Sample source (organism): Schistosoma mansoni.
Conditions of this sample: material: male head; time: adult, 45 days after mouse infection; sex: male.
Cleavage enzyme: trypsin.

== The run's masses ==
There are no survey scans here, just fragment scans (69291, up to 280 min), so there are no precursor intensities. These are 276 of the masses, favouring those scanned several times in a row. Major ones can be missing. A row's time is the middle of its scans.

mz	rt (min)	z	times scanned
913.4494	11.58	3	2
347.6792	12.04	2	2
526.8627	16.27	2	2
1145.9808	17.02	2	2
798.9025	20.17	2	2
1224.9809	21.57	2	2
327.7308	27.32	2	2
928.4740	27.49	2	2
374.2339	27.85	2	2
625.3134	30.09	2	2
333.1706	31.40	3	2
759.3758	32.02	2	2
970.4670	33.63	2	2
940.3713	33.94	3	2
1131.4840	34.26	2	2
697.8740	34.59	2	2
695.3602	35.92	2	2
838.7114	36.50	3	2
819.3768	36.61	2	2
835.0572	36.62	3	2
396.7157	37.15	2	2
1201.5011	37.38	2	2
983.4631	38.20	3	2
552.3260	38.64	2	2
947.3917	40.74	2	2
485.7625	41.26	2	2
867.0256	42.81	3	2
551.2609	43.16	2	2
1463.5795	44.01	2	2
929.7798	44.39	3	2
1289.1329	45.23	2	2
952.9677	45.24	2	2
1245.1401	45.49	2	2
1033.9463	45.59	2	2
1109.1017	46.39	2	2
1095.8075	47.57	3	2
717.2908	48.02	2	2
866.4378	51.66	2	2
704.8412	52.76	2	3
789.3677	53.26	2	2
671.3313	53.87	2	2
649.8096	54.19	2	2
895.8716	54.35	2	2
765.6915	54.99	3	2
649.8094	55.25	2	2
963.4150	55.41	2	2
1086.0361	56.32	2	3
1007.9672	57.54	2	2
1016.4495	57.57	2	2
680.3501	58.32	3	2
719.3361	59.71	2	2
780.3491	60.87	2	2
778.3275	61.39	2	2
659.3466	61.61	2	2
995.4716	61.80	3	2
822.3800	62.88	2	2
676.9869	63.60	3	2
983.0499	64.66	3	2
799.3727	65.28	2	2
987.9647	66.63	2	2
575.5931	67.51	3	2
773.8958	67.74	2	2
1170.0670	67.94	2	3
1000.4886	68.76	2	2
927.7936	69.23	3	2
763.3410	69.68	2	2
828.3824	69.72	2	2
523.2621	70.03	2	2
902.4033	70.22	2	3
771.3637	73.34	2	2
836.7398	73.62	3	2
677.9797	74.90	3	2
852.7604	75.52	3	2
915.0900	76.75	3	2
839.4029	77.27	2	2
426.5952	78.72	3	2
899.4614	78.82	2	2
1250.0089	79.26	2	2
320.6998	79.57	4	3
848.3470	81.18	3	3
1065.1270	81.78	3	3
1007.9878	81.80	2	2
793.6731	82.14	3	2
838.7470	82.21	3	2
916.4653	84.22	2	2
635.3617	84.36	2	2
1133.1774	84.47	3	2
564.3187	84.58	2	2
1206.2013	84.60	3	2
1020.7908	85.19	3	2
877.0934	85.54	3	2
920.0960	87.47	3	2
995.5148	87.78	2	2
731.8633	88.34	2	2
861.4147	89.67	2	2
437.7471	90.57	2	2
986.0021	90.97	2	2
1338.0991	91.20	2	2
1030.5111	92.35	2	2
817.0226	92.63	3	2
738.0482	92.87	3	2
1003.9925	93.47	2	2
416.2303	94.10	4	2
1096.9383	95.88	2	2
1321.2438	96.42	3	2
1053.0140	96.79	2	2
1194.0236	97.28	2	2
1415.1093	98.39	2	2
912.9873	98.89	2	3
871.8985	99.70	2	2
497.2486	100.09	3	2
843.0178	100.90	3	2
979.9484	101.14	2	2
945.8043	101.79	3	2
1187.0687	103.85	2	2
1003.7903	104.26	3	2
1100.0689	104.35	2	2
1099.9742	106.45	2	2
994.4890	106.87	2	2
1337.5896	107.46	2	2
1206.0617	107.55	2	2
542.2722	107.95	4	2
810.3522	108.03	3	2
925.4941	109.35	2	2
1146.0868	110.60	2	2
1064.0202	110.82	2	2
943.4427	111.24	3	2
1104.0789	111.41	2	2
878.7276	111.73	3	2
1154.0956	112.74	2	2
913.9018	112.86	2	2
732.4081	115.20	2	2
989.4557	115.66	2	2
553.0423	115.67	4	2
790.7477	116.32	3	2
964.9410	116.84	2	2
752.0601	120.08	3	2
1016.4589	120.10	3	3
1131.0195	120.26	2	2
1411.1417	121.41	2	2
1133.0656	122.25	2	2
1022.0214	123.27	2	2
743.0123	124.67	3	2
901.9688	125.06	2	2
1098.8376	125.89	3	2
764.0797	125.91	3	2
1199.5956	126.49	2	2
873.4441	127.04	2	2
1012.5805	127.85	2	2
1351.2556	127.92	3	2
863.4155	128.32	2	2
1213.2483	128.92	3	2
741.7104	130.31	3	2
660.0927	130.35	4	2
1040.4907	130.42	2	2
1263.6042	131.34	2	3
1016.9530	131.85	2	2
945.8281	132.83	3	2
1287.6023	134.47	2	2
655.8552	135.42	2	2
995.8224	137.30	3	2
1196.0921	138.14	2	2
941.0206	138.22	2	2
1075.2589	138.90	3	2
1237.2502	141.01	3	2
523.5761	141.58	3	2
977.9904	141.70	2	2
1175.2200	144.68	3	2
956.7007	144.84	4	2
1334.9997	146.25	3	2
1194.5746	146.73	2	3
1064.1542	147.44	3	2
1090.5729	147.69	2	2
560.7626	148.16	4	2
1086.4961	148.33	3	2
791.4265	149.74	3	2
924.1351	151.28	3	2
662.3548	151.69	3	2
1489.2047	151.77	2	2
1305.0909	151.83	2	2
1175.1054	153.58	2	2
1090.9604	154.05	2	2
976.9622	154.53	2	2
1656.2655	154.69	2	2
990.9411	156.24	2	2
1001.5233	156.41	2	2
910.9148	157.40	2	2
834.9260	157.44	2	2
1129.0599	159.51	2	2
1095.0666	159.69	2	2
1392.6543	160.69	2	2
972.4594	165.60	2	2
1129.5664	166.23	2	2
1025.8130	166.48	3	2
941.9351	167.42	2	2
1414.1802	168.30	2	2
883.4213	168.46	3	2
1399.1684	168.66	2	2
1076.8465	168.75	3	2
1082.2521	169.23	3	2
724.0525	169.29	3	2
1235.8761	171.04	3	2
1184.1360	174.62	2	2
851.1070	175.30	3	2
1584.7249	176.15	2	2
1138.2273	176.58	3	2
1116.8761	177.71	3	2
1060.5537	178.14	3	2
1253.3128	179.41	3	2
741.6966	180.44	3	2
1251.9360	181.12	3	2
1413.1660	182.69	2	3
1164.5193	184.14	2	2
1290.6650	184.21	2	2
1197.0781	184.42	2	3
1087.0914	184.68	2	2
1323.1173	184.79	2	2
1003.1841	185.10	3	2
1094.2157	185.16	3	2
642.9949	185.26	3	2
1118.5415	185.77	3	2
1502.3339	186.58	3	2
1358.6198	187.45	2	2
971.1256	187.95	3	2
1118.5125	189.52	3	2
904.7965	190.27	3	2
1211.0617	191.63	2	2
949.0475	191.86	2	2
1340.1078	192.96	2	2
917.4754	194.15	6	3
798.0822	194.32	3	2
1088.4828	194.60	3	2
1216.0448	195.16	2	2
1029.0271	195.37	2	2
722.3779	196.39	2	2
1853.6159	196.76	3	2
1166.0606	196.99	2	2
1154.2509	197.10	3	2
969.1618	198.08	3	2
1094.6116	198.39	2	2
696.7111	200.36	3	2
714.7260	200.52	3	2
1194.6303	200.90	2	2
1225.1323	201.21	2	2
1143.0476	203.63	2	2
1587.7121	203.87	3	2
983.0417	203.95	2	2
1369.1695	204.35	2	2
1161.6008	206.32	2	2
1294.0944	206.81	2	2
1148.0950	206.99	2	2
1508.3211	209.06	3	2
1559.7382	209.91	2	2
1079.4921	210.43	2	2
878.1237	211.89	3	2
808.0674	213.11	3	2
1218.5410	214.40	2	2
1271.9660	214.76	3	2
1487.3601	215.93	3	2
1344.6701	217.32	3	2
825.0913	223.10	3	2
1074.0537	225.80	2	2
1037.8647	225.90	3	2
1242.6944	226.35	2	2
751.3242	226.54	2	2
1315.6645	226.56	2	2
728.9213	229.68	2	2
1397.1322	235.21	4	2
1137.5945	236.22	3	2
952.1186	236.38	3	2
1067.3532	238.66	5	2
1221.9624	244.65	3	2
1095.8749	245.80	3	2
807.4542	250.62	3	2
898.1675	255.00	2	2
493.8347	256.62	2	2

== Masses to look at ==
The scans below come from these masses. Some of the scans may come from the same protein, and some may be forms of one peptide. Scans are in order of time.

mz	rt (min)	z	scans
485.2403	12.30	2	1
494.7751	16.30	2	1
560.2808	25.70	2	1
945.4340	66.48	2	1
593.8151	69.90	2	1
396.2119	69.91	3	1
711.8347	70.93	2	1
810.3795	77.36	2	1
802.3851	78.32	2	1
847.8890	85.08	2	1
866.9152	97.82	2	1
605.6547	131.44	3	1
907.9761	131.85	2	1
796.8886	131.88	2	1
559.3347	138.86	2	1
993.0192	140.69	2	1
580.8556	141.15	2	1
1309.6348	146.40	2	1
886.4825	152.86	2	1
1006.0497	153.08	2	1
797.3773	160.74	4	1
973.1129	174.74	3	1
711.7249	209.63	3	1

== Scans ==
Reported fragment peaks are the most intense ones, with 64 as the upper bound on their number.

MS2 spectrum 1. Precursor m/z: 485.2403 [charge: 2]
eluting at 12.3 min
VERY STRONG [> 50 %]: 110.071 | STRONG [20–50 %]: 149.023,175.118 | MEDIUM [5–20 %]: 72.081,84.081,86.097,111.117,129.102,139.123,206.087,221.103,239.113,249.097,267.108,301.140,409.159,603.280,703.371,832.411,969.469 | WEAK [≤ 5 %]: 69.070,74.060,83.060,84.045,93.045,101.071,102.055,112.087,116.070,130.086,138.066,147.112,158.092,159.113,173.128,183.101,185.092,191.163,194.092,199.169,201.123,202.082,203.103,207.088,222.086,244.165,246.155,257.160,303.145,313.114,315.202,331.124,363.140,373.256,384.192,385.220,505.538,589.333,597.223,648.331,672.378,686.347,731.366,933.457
Call: HENSEVVR (firm, 99%)
Source protein: Guanine nucleotide-binding protein G(s) subunit alpha (P30669)
Annotation: 110.071 is imm H; 175.118 is y1; 832.411 is y7; 703.371 is y6; 239.113 is a2; 72.081 is imm V; 267.108 is b2; 969.469 is precursor; 249.097 is b2-18; 373.256 is y3; 158.092 is y1-17; 257.160 is y2-17; 686.347 is y6-17; 112.087 is imm R-17; 84.045 is imm E-18; 589.333 is y5; 331.124 is ENS internal; 102.055 is imm E; 363.140 is b3-18; 597.223 is b5; 313.114 is ENS-18 internal; 202.082 is NS internal

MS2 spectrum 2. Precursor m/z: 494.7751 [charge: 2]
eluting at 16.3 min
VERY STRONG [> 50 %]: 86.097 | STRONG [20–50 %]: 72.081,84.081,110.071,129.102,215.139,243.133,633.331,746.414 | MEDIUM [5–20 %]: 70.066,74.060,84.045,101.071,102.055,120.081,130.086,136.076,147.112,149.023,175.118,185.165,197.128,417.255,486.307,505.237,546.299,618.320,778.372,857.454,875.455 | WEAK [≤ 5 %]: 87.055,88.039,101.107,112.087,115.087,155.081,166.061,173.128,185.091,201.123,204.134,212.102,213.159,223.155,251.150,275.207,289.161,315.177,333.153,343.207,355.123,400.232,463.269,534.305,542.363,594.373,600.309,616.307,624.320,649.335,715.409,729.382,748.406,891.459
Call: LELSENRK (firm, 99%)
Source protein: Guanine nucleotide-binding protein G(s) subunit alpha (P30669)
Annotation: 86.097 is imm L/I; 215.139 is a2; 129.102 is y1-18; 633.331 is y5; 746.414 is y6; 84.081 is imm K-17; 243.133 is b2; 147.112 is y1; 130.086 is y1-17; 102.055 is imm E; 417.255 is y3; 84.045 is imm E-18; 875.455 is y7; 546.299 is y4; 173.128 is LS-28 internal; 729.382 is y6-17; 112.087 is imm R-17; 616.307 is y5-17; 201.123 is LS internal; 87.055 is imm N; 101.107 is imm K; 400.232 is y3-17

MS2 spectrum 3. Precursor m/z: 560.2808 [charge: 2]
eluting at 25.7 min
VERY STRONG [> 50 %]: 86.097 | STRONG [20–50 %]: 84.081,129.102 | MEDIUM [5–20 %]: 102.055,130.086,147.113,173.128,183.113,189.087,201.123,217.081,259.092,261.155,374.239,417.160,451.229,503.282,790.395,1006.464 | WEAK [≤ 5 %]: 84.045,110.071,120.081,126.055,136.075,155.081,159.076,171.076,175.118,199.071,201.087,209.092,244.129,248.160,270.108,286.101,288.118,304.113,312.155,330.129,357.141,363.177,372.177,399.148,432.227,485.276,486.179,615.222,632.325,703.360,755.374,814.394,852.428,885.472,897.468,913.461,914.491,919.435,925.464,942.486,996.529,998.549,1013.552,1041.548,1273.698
Call: ISESAEELNK (firm, 99%)
Source protein: ADP-ribosylation factor (G4VDJ6)
Annotation: 86.097 is imm L/I; 84.081 is imm K-17; 129.102 is y1-18; 173.128 is a2; 261.155 is y2; 147.113 is y1; 790.395 is y7; 102.055 is imm E; 130.086 is y1-17; 1006.464 is y9; 201.123 is b2; 374.239 is y3; 183.113 is b2-18; 503.282 is y4; 259.092 is EE internal; 217.081 is SE internal; 417.160 is ESAE internal; 189.087 is SE-28 internal; 201.087 is AE internal; 84.045 is imm E-18; 919.435 is y8; 330.129 is AEE internal; 244.129 is y2-17; 632.325 is y5; 199.071 is SE-18 internal; 703.360 is y6; 159.076 is SA internal; 288.118 is ESA internal; 312.155 is b3-18; 286.101 is SES-18 internal; 304.113 is SES internal; 270.108 is ESA-18 internal; 372.177 is EEL internal; 485.276 is y4-18

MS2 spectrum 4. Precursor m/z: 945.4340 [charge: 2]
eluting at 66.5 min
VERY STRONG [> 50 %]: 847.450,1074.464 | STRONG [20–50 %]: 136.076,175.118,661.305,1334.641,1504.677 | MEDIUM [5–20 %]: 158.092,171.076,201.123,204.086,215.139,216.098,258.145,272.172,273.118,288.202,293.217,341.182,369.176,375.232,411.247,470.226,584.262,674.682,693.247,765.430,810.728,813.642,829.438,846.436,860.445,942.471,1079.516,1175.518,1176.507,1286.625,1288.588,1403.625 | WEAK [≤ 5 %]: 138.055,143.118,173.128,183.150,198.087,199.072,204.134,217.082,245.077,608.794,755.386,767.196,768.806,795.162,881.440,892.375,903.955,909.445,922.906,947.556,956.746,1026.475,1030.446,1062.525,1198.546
Call: QSGITDLTPSNDC(+57.02)QTPR (firm, 99%)
Source protein: Phosphorylase b kinase regulatory subunit (A0A3Q0KPK2)
Annotation: 1074.464 is y9; 175.118 is y1; 661.305 is y5; 1504.677 is y13; 1175.518 is y10; 216.098 is b2; 1288.588 is y11; 273.118 is b3; 272.172 is y2; 584.262 is b6-18; 369.176 is b4-17; 158.092 is y1-17; 470.226 is b5-17; 215.139 is IT internal; 258.145 is SGI internal; 1403.625 is y12; 198.087 is b2-18; 199.072 is b2-17; 217.082 is TD internal

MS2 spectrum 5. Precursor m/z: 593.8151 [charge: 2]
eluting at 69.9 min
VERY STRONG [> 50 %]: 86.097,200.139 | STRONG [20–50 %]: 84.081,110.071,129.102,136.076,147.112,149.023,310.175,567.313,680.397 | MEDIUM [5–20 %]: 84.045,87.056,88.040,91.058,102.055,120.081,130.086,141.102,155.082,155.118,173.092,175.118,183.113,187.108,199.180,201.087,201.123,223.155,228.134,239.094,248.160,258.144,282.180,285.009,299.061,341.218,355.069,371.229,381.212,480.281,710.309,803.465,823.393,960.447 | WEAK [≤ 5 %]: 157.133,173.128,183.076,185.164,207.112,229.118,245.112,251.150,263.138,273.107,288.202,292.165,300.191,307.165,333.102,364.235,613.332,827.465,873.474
Call: ILHIDGFSER (good, 90%)
Source protein: Guanine nucleotide-binding protein G(s) subunit alpha (P30669)
Annotation: 86.097 is imm L/I; 110.071 is imm H; 88.040 is imm D; 175.118 is y1; 710.309 is y6; 823.393 is y7; 120.081 is imm F; 84.045 is imm E-18; 960.447 is y8; 102.055 is imm E; 199.180 is a2; 364.235 is b3

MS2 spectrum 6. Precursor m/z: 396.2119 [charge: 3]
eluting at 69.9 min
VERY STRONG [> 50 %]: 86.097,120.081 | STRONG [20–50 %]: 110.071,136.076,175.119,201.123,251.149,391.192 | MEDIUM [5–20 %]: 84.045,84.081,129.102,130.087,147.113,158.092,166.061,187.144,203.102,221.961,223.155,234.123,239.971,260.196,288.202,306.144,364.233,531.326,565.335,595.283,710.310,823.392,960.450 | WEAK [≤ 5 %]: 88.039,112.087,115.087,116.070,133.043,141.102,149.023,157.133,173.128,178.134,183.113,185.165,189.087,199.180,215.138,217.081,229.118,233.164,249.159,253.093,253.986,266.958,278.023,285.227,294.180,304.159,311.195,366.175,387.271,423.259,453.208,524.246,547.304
Same neutral mass as scan 5, at another charge and at about the same time. Shared peaks include that scan's b3, y1, y6, y7 and y8.
Call: ILHIDGFSER (firm, 99%)
Source protein: Guanine nucleotide-binding protein G(s) subunit alpha (P30669)
Annotation: 86.097 is imm L/I; 120.081 is imm F; 201.123 is ID-28 internal; 110.071 is imm H; 175.119 is y1; 251.149 is LH internal; 391.192 is y3; 223.155 is LH-28 internal; 595.283 is y5; 364.233 is b3; 710.310 is y6; 823.392 is y7; 84.045 is imm E-18; 158.092 is y1-17; 960.450 is y8; 229.118 is ID internal; 304.159 is y2; 88.039 is imm D; 112.087 is imm R-17; 217.081 is SE internal; 189.087 is SE-28 internal; 366.175 is HID internal; 199.180 is a2

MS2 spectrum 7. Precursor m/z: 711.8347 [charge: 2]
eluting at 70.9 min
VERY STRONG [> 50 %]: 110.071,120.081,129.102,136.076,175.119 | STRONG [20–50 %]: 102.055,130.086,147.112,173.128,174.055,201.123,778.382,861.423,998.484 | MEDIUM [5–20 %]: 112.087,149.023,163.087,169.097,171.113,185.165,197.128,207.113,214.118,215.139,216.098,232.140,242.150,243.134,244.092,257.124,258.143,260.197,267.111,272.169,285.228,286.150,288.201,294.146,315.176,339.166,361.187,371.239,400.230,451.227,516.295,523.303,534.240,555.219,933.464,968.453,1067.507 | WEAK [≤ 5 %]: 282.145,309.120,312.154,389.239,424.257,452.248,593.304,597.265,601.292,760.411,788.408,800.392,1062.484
Call: VNFHM(+15.99)FDVGGQR (good, 90%)
Source protein: Guanine nucleotide-binding protein G(s) subunit alpha (P30669)
Annotation: 110.071 is imm H; 175.119 is y1; 120.081 is imm F; 861.423 is y8-64; 998.484 is y9-64; 778.382 is y7; 214.118 is b2; 516.295 is y5; 112.087 is imm R-17; 286.150 is y2-17; 361.187 is b3; 1062.484 is y9

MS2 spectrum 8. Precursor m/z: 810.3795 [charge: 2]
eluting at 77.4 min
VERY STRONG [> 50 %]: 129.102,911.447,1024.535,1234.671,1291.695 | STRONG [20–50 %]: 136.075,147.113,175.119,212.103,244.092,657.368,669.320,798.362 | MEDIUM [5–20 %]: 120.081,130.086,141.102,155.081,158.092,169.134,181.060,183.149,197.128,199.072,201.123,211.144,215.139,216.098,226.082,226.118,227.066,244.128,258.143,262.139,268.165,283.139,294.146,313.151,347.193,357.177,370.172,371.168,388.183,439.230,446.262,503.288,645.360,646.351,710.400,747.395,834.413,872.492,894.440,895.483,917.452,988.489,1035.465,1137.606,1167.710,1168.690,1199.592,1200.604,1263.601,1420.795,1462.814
Call: QDLPNAM(+15.99)STAEVAEK (firm, 99%)
Source protein: ADP-ribosylation factor (G4VDJ6)
Annotation: 129.102 is y1-18; 244.092 is b2; 147.113 is y1; 357.177 is b3; 1263.601 is y12; 347.193 is y3; 130.086 is y1-17; 834.413 is y8; 226.082 is b2-18; 446.262 is y4; 1200.604 is y12-64 isotope; 646.351 is y6; 227.066 is b2-17; 1199.592 is y12-64; 747.395 is y7; 216.098 is a2; 1035.465 is y10-17; 258.143 is y2-18

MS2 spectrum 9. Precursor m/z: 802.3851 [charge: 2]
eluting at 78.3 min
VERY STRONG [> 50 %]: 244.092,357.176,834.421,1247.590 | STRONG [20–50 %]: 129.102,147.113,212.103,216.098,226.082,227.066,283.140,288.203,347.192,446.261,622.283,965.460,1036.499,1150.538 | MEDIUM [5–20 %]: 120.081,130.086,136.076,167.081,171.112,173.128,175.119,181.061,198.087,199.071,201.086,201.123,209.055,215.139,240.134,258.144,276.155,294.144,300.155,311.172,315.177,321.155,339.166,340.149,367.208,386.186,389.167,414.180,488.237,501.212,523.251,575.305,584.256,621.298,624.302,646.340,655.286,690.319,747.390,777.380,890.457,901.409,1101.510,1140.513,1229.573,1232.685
Relative to scan 8, this peptide measures about 15.99 Da lighter. Recurring here: that scan's b2, b3, y1, y3, y4, y6, y7 and y8. Shifted by that mass: scan 8's y12 to 1247.590.
Call: QDLPNAMSTAEVAEK (firm, 99%)
Source protein: ADP-ribosylation factor (G4VDJ6)
Annotation: 244.092 is b2; 1247.590 is y12; 357.176 is b3; 834.421 is y8; 283.140 is PNA internal; 212.103 is PN internal; 226.082 is b2-18; 965.460 is y9; 347.192 is y3; 227.066 is b2-17; 1036.499 is y10; 1150.538 is y11; 446.261 is y4; 147.113 is y1; 129.102 is y1-18; 622.283 is b6-17; 216.098 is a2; 340.149 is b3-17; 339.166 is b3-18; 747.390 is y7; 646.340 is y6; 276.155 is y2; 258.144 is y2-18; 575.305 is y5; 414.180 is PNAM internal; 130.086 is y1-17; 300.155 is AEV internal; 389.167 is STAE internal; 201.086 is AE internal; 624.302 is y12^2; 621.298 is b6-18; 501.212 is PNAMS internal; 171.112 is VA internal; 1229.573 is y12-18

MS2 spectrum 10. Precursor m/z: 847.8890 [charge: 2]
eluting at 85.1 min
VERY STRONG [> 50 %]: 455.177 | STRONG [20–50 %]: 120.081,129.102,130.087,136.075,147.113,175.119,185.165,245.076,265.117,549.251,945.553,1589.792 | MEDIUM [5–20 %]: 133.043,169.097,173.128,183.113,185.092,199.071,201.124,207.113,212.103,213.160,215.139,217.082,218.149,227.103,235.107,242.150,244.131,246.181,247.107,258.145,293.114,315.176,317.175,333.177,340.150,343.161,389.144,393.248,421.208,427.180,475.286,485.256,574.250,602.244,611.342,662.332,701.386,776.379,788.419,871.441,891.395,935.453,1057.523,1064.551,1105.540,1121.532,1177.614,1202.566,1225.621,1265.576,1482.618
Call: VIGC(+57.02)C(+57.02)TLN(+0.98)NISEDAK (good, 95%)
Source protein: Guanine nucleotide-binding protein G(s) subunit alpha (P30669)
Annotation: 129.102 is y1-18; 147.113 is y1; 185.165 is a2; 130.087 is y1-17; 549.251 is y5; 213.160 is b2; 201.124 is y2-17; 218.149 is y2; 776.379 is y7; 133.043 is imm C(cam); 1105.540 is y10; 1482.618 is y13; 343.161 is LN(+0.98)N internal; 333.177 is y3; 662.332 is y6; 1265.576 is y11

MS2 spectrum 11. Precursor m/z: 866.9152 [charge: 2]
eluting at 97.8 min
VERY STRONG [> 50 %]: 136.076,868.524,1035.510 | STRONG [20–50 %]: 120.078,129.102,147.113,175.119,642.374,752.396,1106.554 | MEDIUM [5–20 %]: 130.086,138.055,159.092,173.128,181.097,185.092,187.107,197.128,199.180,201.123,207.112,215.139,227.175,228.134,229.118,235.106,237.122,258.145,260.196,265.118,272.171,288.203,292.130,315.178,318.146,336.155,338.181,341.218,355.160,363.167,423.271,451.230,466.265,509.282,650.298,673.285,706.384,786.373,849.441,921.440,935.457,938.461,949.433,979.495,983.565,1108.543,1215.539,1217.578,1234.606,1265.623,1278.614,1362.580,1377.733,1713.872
Call: YATYQAPADTLAEYR (firm, 99%)
Source protein: Guanine nucleotide-binding protein G(s) subunit alpha (P30669)
Annotation: 1035.510 is y9; 136.076 is imm Y; 175.119 is y1; 1106.554 is y10; 752.396 is y6; 1234.606 is y11; 1217.578 is y11-17; 338.181 is y2; 235.106 is b2; 318.146 is b3-18; 355.160 is APAD internal; 207.112 is a2; 336.155 is b3; 921.440 is y8-17; 938.461 is y8; 363.167 is YQA internal

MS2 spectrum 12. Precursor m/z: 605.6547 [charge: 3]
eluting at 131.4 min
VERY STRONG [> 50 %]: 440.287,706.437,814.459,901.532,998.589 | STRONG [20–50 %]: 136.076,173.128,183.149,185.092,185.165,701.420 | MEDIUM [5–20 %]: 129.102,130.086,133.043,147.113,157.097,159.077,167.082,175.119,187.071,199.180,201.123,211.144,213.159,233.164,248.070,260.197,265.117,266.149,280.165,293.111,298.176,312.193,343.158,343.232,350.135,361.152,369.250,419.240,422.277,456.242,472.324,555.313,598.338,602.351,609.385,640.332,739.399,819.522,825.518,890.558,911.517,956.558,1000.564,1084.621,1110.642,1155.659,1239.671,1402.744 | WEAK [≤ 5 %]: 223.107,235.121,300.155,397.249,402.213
Call: DAIC(+57.02)SIAGAMGSLKPPVK (firm, 99%)
Source protein: Guanine nucleotide-binding protein G(s) subunit alpha (P30669)
Annotation: 440.287 is y4; 825.518 is y8; 1155.659 is y12; 129.102 is y1-18; 956.558 is y9; 147.113 is y1; 159.077 is a2; 187.071 is b2; 1084.621 is y11; 130.086 is y1-17; 343.232 is y3; 422.277 is y4-18; 133.043 is imm C(cam); 300.155 is b3

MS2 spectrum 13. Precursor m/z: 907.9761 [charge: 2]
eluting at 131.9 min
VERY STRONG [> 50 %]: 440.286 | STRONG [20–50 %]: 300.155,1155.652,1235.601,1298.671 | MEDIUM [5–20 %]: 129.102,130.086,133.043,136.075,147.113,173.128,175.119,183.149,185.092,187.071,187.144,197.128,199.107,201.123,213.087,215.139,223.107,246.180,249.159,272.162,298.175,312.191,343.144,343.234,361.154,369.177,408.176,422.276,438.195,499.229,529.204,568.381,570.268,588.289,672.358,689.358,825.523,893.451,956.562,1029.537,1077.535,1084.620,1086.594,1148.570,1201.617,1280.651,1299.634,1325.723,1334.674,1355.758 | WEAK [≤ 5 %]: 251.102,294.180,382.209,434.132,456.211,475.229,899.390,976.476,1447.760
Same neutral mass as scan 12, in a different charge state and at about the same time. Recurring here: scan 12's b3, y1, y3, y4, y8, y9, y11 and y12.
Call: DAIC(+57.02)SIAGAMGSLKPPVK (firm, 99%)
Source protein: Guanine nucleotide-binding protein G(s) subunit alpha (P30669)
Annotation: 440.286 is y4; 1155.652 is y12; 300.155 is b3; 1084.620 is y11; 129.102 is y1-18; 130.086 is y1-17; 343.234 is y3; 343.144 is IC(+57.02)S-18 internal; 568.381 is y5; 187.071 is b2; 147.113 is y1; 825.523 is y8; 422.276 is y4-18; 133.043 is imm C(cam); 529.204 is b5-18; 272.162 is a3; 1355.758 is y14; 956.562 is y9; 246.180 is y2; 361.154 is IC(+57.02)S internal; 294.180 is PPV internal

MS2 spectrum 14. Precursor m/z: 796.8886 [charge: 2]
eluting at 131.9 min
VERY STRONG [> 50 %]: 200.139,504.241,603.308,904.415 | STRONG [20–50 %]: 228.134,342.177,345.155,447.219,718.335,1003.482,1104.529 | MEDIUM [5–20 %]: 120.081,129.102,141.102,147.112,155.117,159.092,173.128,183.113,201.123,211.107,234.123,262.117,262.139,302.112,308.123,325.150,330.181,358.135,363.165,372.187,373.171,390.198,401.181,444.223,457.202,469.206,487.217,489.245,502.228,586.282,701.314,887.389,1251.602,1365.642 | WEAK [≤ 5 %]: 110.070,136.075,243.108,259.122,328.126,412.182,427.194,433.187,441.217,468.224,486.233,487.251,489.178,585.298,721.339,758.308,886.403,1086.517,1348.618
Call: NINFTVWDVGGQDK (firm, 99%)
Source protein: ADP-ribosylation factor (G4VDJ6)
Annotation: 200.139 is a2; 504.241 is y5; 603.308 is y6; 904.415 is y8; 228.134 is b2; 718.335 is y7; 1104.529 is y10; 342.177 is b3; 1003.482 is y9; 345.155 is NFT-18 internal; 447.219 is y4; 183.113 is TV-18 internal; 120.081 is imm F; 1365.642 is y12; 234.123 is NF-28 internal; 129.102 is y1-18; 262.117 is NF internal; 302.112 is WD internal; 401.181 is VWD internal; 262.139 is y2; 1251.602 is y11; 358.135 is GGQD internal; 211.107 is b2-17; 373.171 is y3-17; 159.092 is imm W; 487.217 is y5-17; 887.389 is y8-17; 173.128 is TV-28 internal; 325.150 is b3-17; 489.245 is b4; 363.165 is NFT internal; 502.228 is TVWD internal; 372.187 is y3-18; 147.112 is y1; 701.314 is y7-17; 201.123 is TV internal; 390.198 is y3; 586.282 is y6-17; 486.233 is y5-18; 243.108 is GGQ internal; 585.298 is y6-18; 886.403 is y8-18; 1086.517 is y10-18; 1348.618 is y12-17

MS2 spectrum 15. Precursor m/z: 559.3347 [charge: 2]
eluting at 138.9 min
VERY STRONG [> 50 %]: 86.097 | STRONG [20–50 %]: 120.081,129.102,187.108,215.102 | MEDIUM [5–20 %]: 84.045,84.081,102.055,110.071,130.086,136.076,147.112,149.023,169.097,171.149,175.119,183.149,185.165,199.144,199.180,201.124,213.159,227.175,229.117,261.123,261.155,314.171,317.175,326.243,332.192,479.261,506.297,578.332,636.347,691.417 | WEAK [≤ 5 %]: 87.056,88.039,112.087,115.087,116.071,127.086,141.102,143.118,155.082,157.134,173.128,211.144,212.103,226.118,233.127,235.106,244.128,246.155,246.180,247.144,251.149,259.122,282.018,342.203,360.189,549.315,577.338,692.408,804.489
Call: DVVILVFANK (firm, 99%)
Source protein: ADP-ribosylation factor (G4VDJ6)
Annotation: 86.097 is imm L/I; 187.108 is a2; 120.081 is imm F; 215.102 is b2; 129.102 is y1-18; 171.149 is VV-28 internal; 84.081 is imm K-17; 185.165 is VI-28 internal; 314.171 is b3; 213.159 is VI internal; 147.112 is y1; 479.261 is y4; 261.155 is y2; 332.192 is y3; 130.086 is y1-17; 227.175 is IL internal; 578.332 is y5; 199.144 is VV internal; 326.243 is VIL internal; 199.180 is IL-28 internal; 691.417 is y6; 87.056 is imm N; 244.128 is y2-17; 804.489 is y7; 247.144 is VF internal; 88.039 is a1

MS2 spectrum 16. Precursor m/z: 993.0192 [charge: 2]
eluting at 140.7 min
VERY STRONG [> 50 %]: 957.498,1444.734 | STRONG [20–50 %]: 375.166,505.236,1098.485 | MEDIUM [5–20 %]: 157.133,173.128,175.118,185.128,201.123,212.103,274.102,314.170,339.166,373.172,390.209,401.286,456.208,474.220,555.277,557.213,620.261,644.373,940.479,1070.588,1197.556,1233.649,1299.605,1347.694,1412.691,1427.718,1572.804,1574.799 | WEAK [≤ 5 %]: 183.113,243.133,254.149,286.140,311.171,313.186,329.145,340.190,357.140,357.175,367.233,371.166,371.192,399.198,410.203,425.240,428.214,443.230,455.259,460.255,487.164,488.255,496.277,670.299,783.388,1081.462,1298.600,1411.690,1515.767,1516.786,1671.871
Call: ALEVGAPNYIPSEQDILR (firm, 99%)
Source protein: Guanine nucleotide-binding protein G(s) subunit alpha (P30669)
Annotation: 1444.734 is y12; 957.498 is y8; 375.166 is PNY internal; 1572.804 is y14; 401.286 is y3; 1070.588 is y9; 212.103 is PN internal; 185.128 is b2; 175.118 is y1; 157.133 is a2; 314.170 is b3; 644.373 is y5; 1233.649 is y10; 1427.718 is y12-17; 940.479 is y8-17; 1347.694 is y11; 243.133 is LE internal; 670.299 is PSEQDI internal; 286.140 is EVG internal; 1515.767 is y13; 357.175 is QDI internal; 1671.871 is y15

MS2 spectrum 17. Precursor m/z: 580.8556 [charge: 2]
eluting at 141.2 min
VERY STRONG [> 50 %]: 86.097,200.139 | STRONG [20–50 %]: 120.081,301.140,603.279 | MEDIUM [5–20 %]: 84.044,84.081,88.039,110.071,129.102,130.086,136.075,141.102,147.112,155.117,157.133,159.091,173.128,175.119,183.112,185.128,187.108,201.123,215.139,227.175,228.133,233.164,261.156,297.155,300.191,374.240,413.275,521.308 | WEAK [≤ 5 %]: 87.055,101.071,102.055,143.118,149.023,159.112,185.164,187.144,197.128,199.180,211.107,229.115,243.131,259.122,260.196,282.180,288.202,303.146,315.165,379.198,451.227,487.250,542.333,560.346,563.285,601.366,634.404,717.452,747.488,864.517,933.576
Call: NISVILFLNK (firm, 99%)
Source protein: Guanine nucleotide-binding protein G(s) subunit alpha (P30669)
Annotation: 86.097 is imm L/I; 200.139 is a2; 120.081 is imm F; 129.102 is y1-18; 261.156 is y2; 183.112 is IS-18 internal; 300.191 is ISV internal; 228.133 is b2; 374.240 is y3; 84.081 is imm K-17; 147.112 is y1; 521.308 is y4; 201.123 is IS internal; 297.155 is b3-18; 413.275 is ISVI internal; 187.108 is SV internal; 173.128 is IS-28 internal; 227.175 is IL internal; 130.086 is y1-17; 933.576 is y8; 315.165 is b3; 199.180 is IL-28 internal; 87.055 is a1; 159.112 is SV-28 internal; 282.180 is ISV-18 internal; 211.107 is b2-17; 747.488 is y6

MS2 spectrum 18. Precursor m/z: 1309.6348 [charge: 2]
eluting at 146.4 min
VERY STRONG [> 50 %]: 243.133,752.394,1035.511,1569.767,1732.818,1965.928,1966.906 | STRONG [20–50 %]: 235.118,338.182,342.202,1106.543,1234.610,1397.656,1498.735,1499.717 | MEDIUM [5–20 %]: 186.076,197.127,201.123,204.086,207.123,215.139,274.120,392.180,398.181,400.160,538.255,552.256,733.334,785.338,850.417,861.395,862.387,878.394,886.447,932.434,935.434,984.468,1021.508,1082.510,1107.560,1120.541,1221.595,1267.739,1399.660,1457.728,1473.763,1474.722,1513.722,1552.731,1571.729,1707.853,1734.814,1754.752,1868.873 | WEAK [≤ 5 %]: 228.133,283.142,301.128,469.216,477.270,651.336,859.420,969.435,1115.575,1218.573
Against scan 11, this peptide measures about 885.44 Da heavier. The peaks in common include that scan's y2, y6, y9, y10 and y11. Shifted by that mass: that scan's b2 to 1120.541 (b9 here), b3 to 1221.595 (b10 here).
Call: IEVYFPHYATYQAPADTLAEYR (firm, 99%)
Source protein: Guanine nucleotide-binding protein G(s) subunit alpha (P30669)
Annotation: 752.394 is y6; 1732.818 is y15; 1035.511 is y9; 1966.906 is y17; 243.133 is b2; 1569.767 is y14; 235.118 is PH internal; 342.202 is b3; 1106.543 is y10; 1498.735 is y13; 338.182 is y2; 1234.610 is y11; 1397.656 is y12; 1734.814 is b15-17; 398.181 is PHY internal; 215.139 is a2; 1552.731 is y14-17; 207.123 is PH-28 internal; 984.468 is b17^2; 538.255 is y4; 886.447 is b7; 733.334 is PHYATY internal; 1120.541 is b9; 392.180 is EVY internal; 1221.595 is b10; 935.434 is y16^2; 301.128 is HY internal; 469.216 is PHYA internal; 651.336 is y5

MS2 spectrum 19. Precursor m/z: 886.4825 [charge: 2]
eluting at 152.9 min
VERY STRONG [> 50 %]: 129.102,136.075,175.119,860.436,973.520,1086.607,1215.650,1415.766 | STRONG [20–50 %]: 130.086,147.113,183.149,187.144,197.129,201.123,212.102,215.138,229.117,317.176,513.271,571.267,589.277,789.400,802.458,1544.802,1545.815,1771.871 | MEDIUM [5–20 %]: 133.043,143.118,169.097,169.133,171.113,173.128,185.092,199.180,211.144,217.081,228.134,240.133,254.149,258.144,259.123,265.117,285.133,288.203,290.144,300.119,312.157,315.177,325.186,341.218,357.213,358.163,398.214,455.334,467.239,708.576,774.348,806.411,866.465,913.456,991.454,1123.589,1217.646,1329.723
Call: VKESLELLASIWNNR (good, 90%)
Source protein: Guanine nucleotide-binding protein G(s) subunit alpha (P30669)
Annotation: 973.520 is y8; 860.436 is y7; 1215.650 is y10; 175.119 is y1; 1086.607 is y9; 1415.766 is y12; 789.400 is y6; 1545.815 is y13 isotope; 1544.802 is y13; 589.277 is y4; 357.213 is b3; 211.144 is b2-17

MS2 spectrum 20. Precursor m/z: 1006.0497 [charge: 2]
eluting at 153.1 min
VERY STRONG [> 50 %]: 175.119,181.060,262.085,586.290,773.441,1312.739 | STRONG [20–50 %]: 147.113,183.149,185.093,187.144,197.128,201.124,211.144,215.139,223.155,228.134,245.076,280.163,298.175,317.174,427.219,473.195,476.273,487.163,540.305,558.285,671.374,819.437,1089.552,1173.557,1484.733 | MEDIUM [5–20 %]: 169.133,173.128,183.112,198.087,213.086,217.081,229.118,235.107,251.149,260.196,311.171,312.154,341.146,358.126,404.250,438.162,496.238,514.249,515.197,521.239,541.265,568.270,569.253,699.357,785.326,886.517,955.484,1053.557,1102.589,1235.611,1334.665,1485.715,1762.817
Call: LPSSSNIPLSELPSISEIK (firm, 99%)
Source protein: UBX domain-containing protein (A0A3Q0KD47)
Annotation: 773.441 is y7; 1312.739 is y12; 586.290 is b6; 147.113 is y1; 211.144 is b2; 671.374 is a7; 540.305 is PLSEL internal; 298.175 is b3; 183.149 is a2; 473.195 is PSSSN internal; 427.219 is PLSE internal; 280.163 is b3-18; 476.273 is y4; 558.285 is a6; 699.357 is b7; 569.253 is b6-17; 568.270 is b6-18; 260.196 is y2; 514.249 is PSISE internal; 1102.589 is y10; 886.517 is y8

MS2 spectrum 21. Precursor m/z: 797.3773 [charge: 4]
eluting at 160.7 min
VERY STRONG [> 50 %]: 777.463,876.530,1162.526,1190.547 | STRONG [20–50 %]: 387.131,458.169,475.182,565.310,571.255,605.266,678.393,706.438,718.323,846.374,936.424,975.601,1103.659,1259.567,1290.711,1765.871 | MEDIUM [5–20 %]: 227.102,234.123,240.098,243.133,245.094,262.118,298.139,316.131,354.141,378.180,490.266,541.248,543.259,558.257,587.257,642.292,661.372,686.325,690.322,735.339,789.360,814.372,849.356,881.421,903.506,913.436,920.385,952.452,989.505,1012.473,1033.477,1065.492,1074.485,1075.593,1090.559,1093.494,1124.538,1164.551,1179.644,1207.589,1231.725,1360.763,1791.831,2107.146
Call: LRDYILETASKPDFDYPPEFFTYC(+57.02)AK (good, 90%)
Source protein: Guanine nucleotide-binding protein G(s) subunit alpha (P30669)
Annotation: 1162.526 is y9; 1259.567 is y10; 936.424 is y7; 1290.711 is b11; 789.360 is y6; 642.292 is y5; 378.180 is y3; 903.506 is b7; 661.372 is b5; 1075.593 is b9; 541.248 is y4; 1065.492 is y8

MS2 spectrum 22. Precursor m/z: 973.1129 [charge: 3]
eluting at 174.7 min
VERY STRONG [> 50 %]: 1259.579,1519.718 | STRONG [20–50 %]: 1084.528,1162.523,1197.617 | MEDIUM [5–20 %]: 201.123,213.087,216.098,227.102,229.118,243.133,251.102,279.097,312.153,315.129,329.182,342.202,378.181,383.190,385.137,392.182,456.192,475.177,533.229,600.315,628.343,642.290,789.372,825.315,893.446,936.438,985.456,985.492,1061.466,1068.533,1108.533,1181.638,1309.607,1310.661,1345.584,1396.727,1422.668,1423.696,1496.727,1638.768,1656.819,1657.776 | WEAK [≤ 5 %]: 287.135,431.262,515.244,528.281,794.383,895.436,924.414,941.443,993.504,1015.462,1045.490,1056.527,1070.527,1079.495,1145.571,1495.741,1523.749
Compared with scan 21, the neutral mass is about 269.16 Da lighter. Recurring here: scan 21's y3, y5, y6, y7, y9 and y10.
Call: DYILETASKPDFDYPPEFFTYC(+57.02)AK (good, 90%)
Source protein: Guanine nucleotide-binding protein G(s) subunit alpha (P30669)
Annotation: 1259.579 is y10; 1162.523 is y9; 279.097 is b2; 251.102 is a2; 392.182 is b3; 201.123 is y2-17; 789.372 is y6; 936.438 is y7; 1422.668 is y11; 533.229 is y8^2; 378.181 is y3; 642.290 is y5
Likely interfering peptide: LSQADITVFTALHPLFTHVYEENDR, charge 3, m/z 972.82; its peaks: 329.182 is b3; 515.244 is b5; 924.414 is y7; 1061.466 is y8; 1519.718 is y12

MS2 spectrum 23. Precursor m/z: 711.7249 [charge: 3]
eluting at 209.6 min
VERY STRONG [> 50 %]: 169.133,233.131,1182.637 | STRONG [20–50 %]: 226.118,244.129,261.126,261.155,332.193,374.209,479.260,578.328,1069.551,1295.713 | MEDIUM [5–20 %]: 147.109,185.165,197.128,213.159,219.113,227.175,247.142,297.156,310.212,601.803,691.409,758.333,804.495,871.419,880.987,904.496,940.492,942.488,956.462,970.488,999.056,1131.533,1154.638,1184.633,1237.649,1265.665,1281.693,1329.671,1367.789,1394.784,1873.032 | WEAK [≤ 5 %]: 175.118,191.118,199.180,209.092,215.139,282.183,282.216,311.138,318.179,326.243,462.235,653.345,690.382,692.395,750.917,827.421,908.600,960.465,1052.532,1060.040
Relative to scan 15, the neutral mass is about 1015.50 Da heavier. Recurring here: that scan's y2, y3, y4, y5, y6 and y7. Shifted by that mass: that scan's b3 to 1329.671 (b11 here).
Call: M(+15.99)LLEDELRDVVILVFANK (firm, 99%)
Source protein: ADP-ribosylation factor (G4VDJ6)
Annotation: 233.131 is a2; 479.260 is y4; 261.155 is y2; 374.209 is b3; 261.126 is b2; 332.193 is y3; 244.129 is y2-17; 578.328 is y5; 197.128 is b2-64; 310.212 is b3-64; 213.159 is VI internal; 1265.665 is b11-64; 1131.533 is b9; 219.113 is FA internal; 691.409 is y6; 1329.671 is b11; 185.165 is VI-28 internal; 227.175 is LL internal; 804.495 is y7; 247.142 is VF internal; 191.118 is FA-28 internal; 462.235 is y4-17; 199.180 is LL-28 internal; 326.243 is VIL internal; 318.179 is VFA internal

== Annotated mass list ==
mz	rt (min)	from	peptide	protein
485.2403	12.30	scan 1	HENSEVVR	Guanine nucleotide-binding protein G(s) subunit alpha (P30669)
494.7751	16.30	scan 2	LELSENRK	Guanine nucleotide-binding protein G(s) subunit alpha (P30669)
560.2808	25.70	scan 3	ISESAEELNK	ADP-ribosylation factor (G4VDJ6)
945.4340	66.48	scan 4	QSGITDLTPSNDC(+57.02)QTPR	Phosphorylase b kinase regulatory subunit (A0A3Q0KPK2)
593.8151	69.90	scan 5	ILHIDGFSER	Guanine nucleotide-binding protein G(s) subunit alpha (P30669)
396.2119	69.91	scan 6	ILHIDGFSER	Guanine nucleotide-binding protein G(s) subunit alpha (P30669)
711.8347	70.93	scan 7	VNFHM(+15.99)FDVGGQR	Guanine nucleotide-binding protein G(s) subunit alpha (P30669)
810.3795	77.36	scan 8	QDLPNAM(+15.99)STAEVAEK	ADP-ribosylation factor (G4VDJ6)
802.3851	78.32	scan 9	QDLPNAMSTAEVAEK	ADP-ribosylation factor (G4VDJ6)
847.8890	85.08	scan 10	VIGC(+57.02)C(+57.02)TLN(+0.98)NISEDAK	Guanine nucleotide-binding protein G(s) subunit alpha (P30669)
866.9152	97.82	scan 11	YATYQAPADTLAEYR	Guanine nucleotide-binding protein G(s) subunit alpha (P30669)
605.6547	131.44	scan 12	DAIC(+57.02)SIAGAMGSLKPPVK	Guanine nucleotide-binding protein G(s) subunit alpha (P30669)
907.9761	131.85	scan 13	DAIC(+57.02)SIAGAMGSLKPPVK	Guanine nucleotide-binding protein G(s) subunit alpha (P30669)
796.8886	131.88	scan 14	NINFTVWDVGGQDK	ADP-ribosylation factor (G4VDJ6)
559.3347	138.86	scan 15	DVVILVFANK	ADP-ribosylation factor (G4VDJ6)
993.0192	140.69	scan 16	ALEVGAPNYIPSEQDILR	Guanine nucleotide-binding protein G(s) subunit alpha (P30669)
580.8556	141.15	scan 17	NISVILFLNK	Guanine nucleotide-binding protein G(s) subunit alpha (P30669)
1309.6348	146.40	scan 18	IEVYFPHYATYQAPADTLAEYR	Guanine nucleotide-binding protein G(s) subunit alpha (P30669)
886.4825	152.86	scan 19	VKESLELLASIWNNR	Guanine nucleotide-binding protein G(s) subunit alpha (P30669)
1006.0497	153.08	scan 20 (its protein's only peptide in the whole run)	LPSSSNIPLSELPSISEIK	UBX domain-containing protein (A0A3Q0KD47) (rests on one peptide)
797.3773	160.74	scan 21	LRDYILETASKPDFDYPPEFFTYC(+57.02)AK	Guanine nucleotide-binding protein G(s) subunit alpha (P30669)
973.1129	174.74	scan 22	DYILETASKPDFDYPPEFFTYC(+57.02)AK	Guanine nucleotide-binding protein G(s) subunit alpha (P30669)
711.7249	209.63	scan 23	M(+15.99)LLEDELRDVVILVFANK	ADP-ribosylation factor (G4VDJ6)

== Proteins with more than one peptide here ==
- Scans 1, 2, 5, 6, 7, 10, 11, 12, 13, 16, 17, 18, 19, 21 and 22: 13 peptides of Guanine nucleotide-binding protein G(s) subunit alpha (P30669). These scans cover residues 2-16, 61-70, 85-136, 166-183, 201-212, 250-264, 268-277 and 292-321 of its 379 residues.
- Scans 3, 8, 9, 14, 15 and 23: 5 peptides of ADP-ribosylation factor (G4VDJ6). These scans cover residues 60-73 and 100-142 of its 181 residues.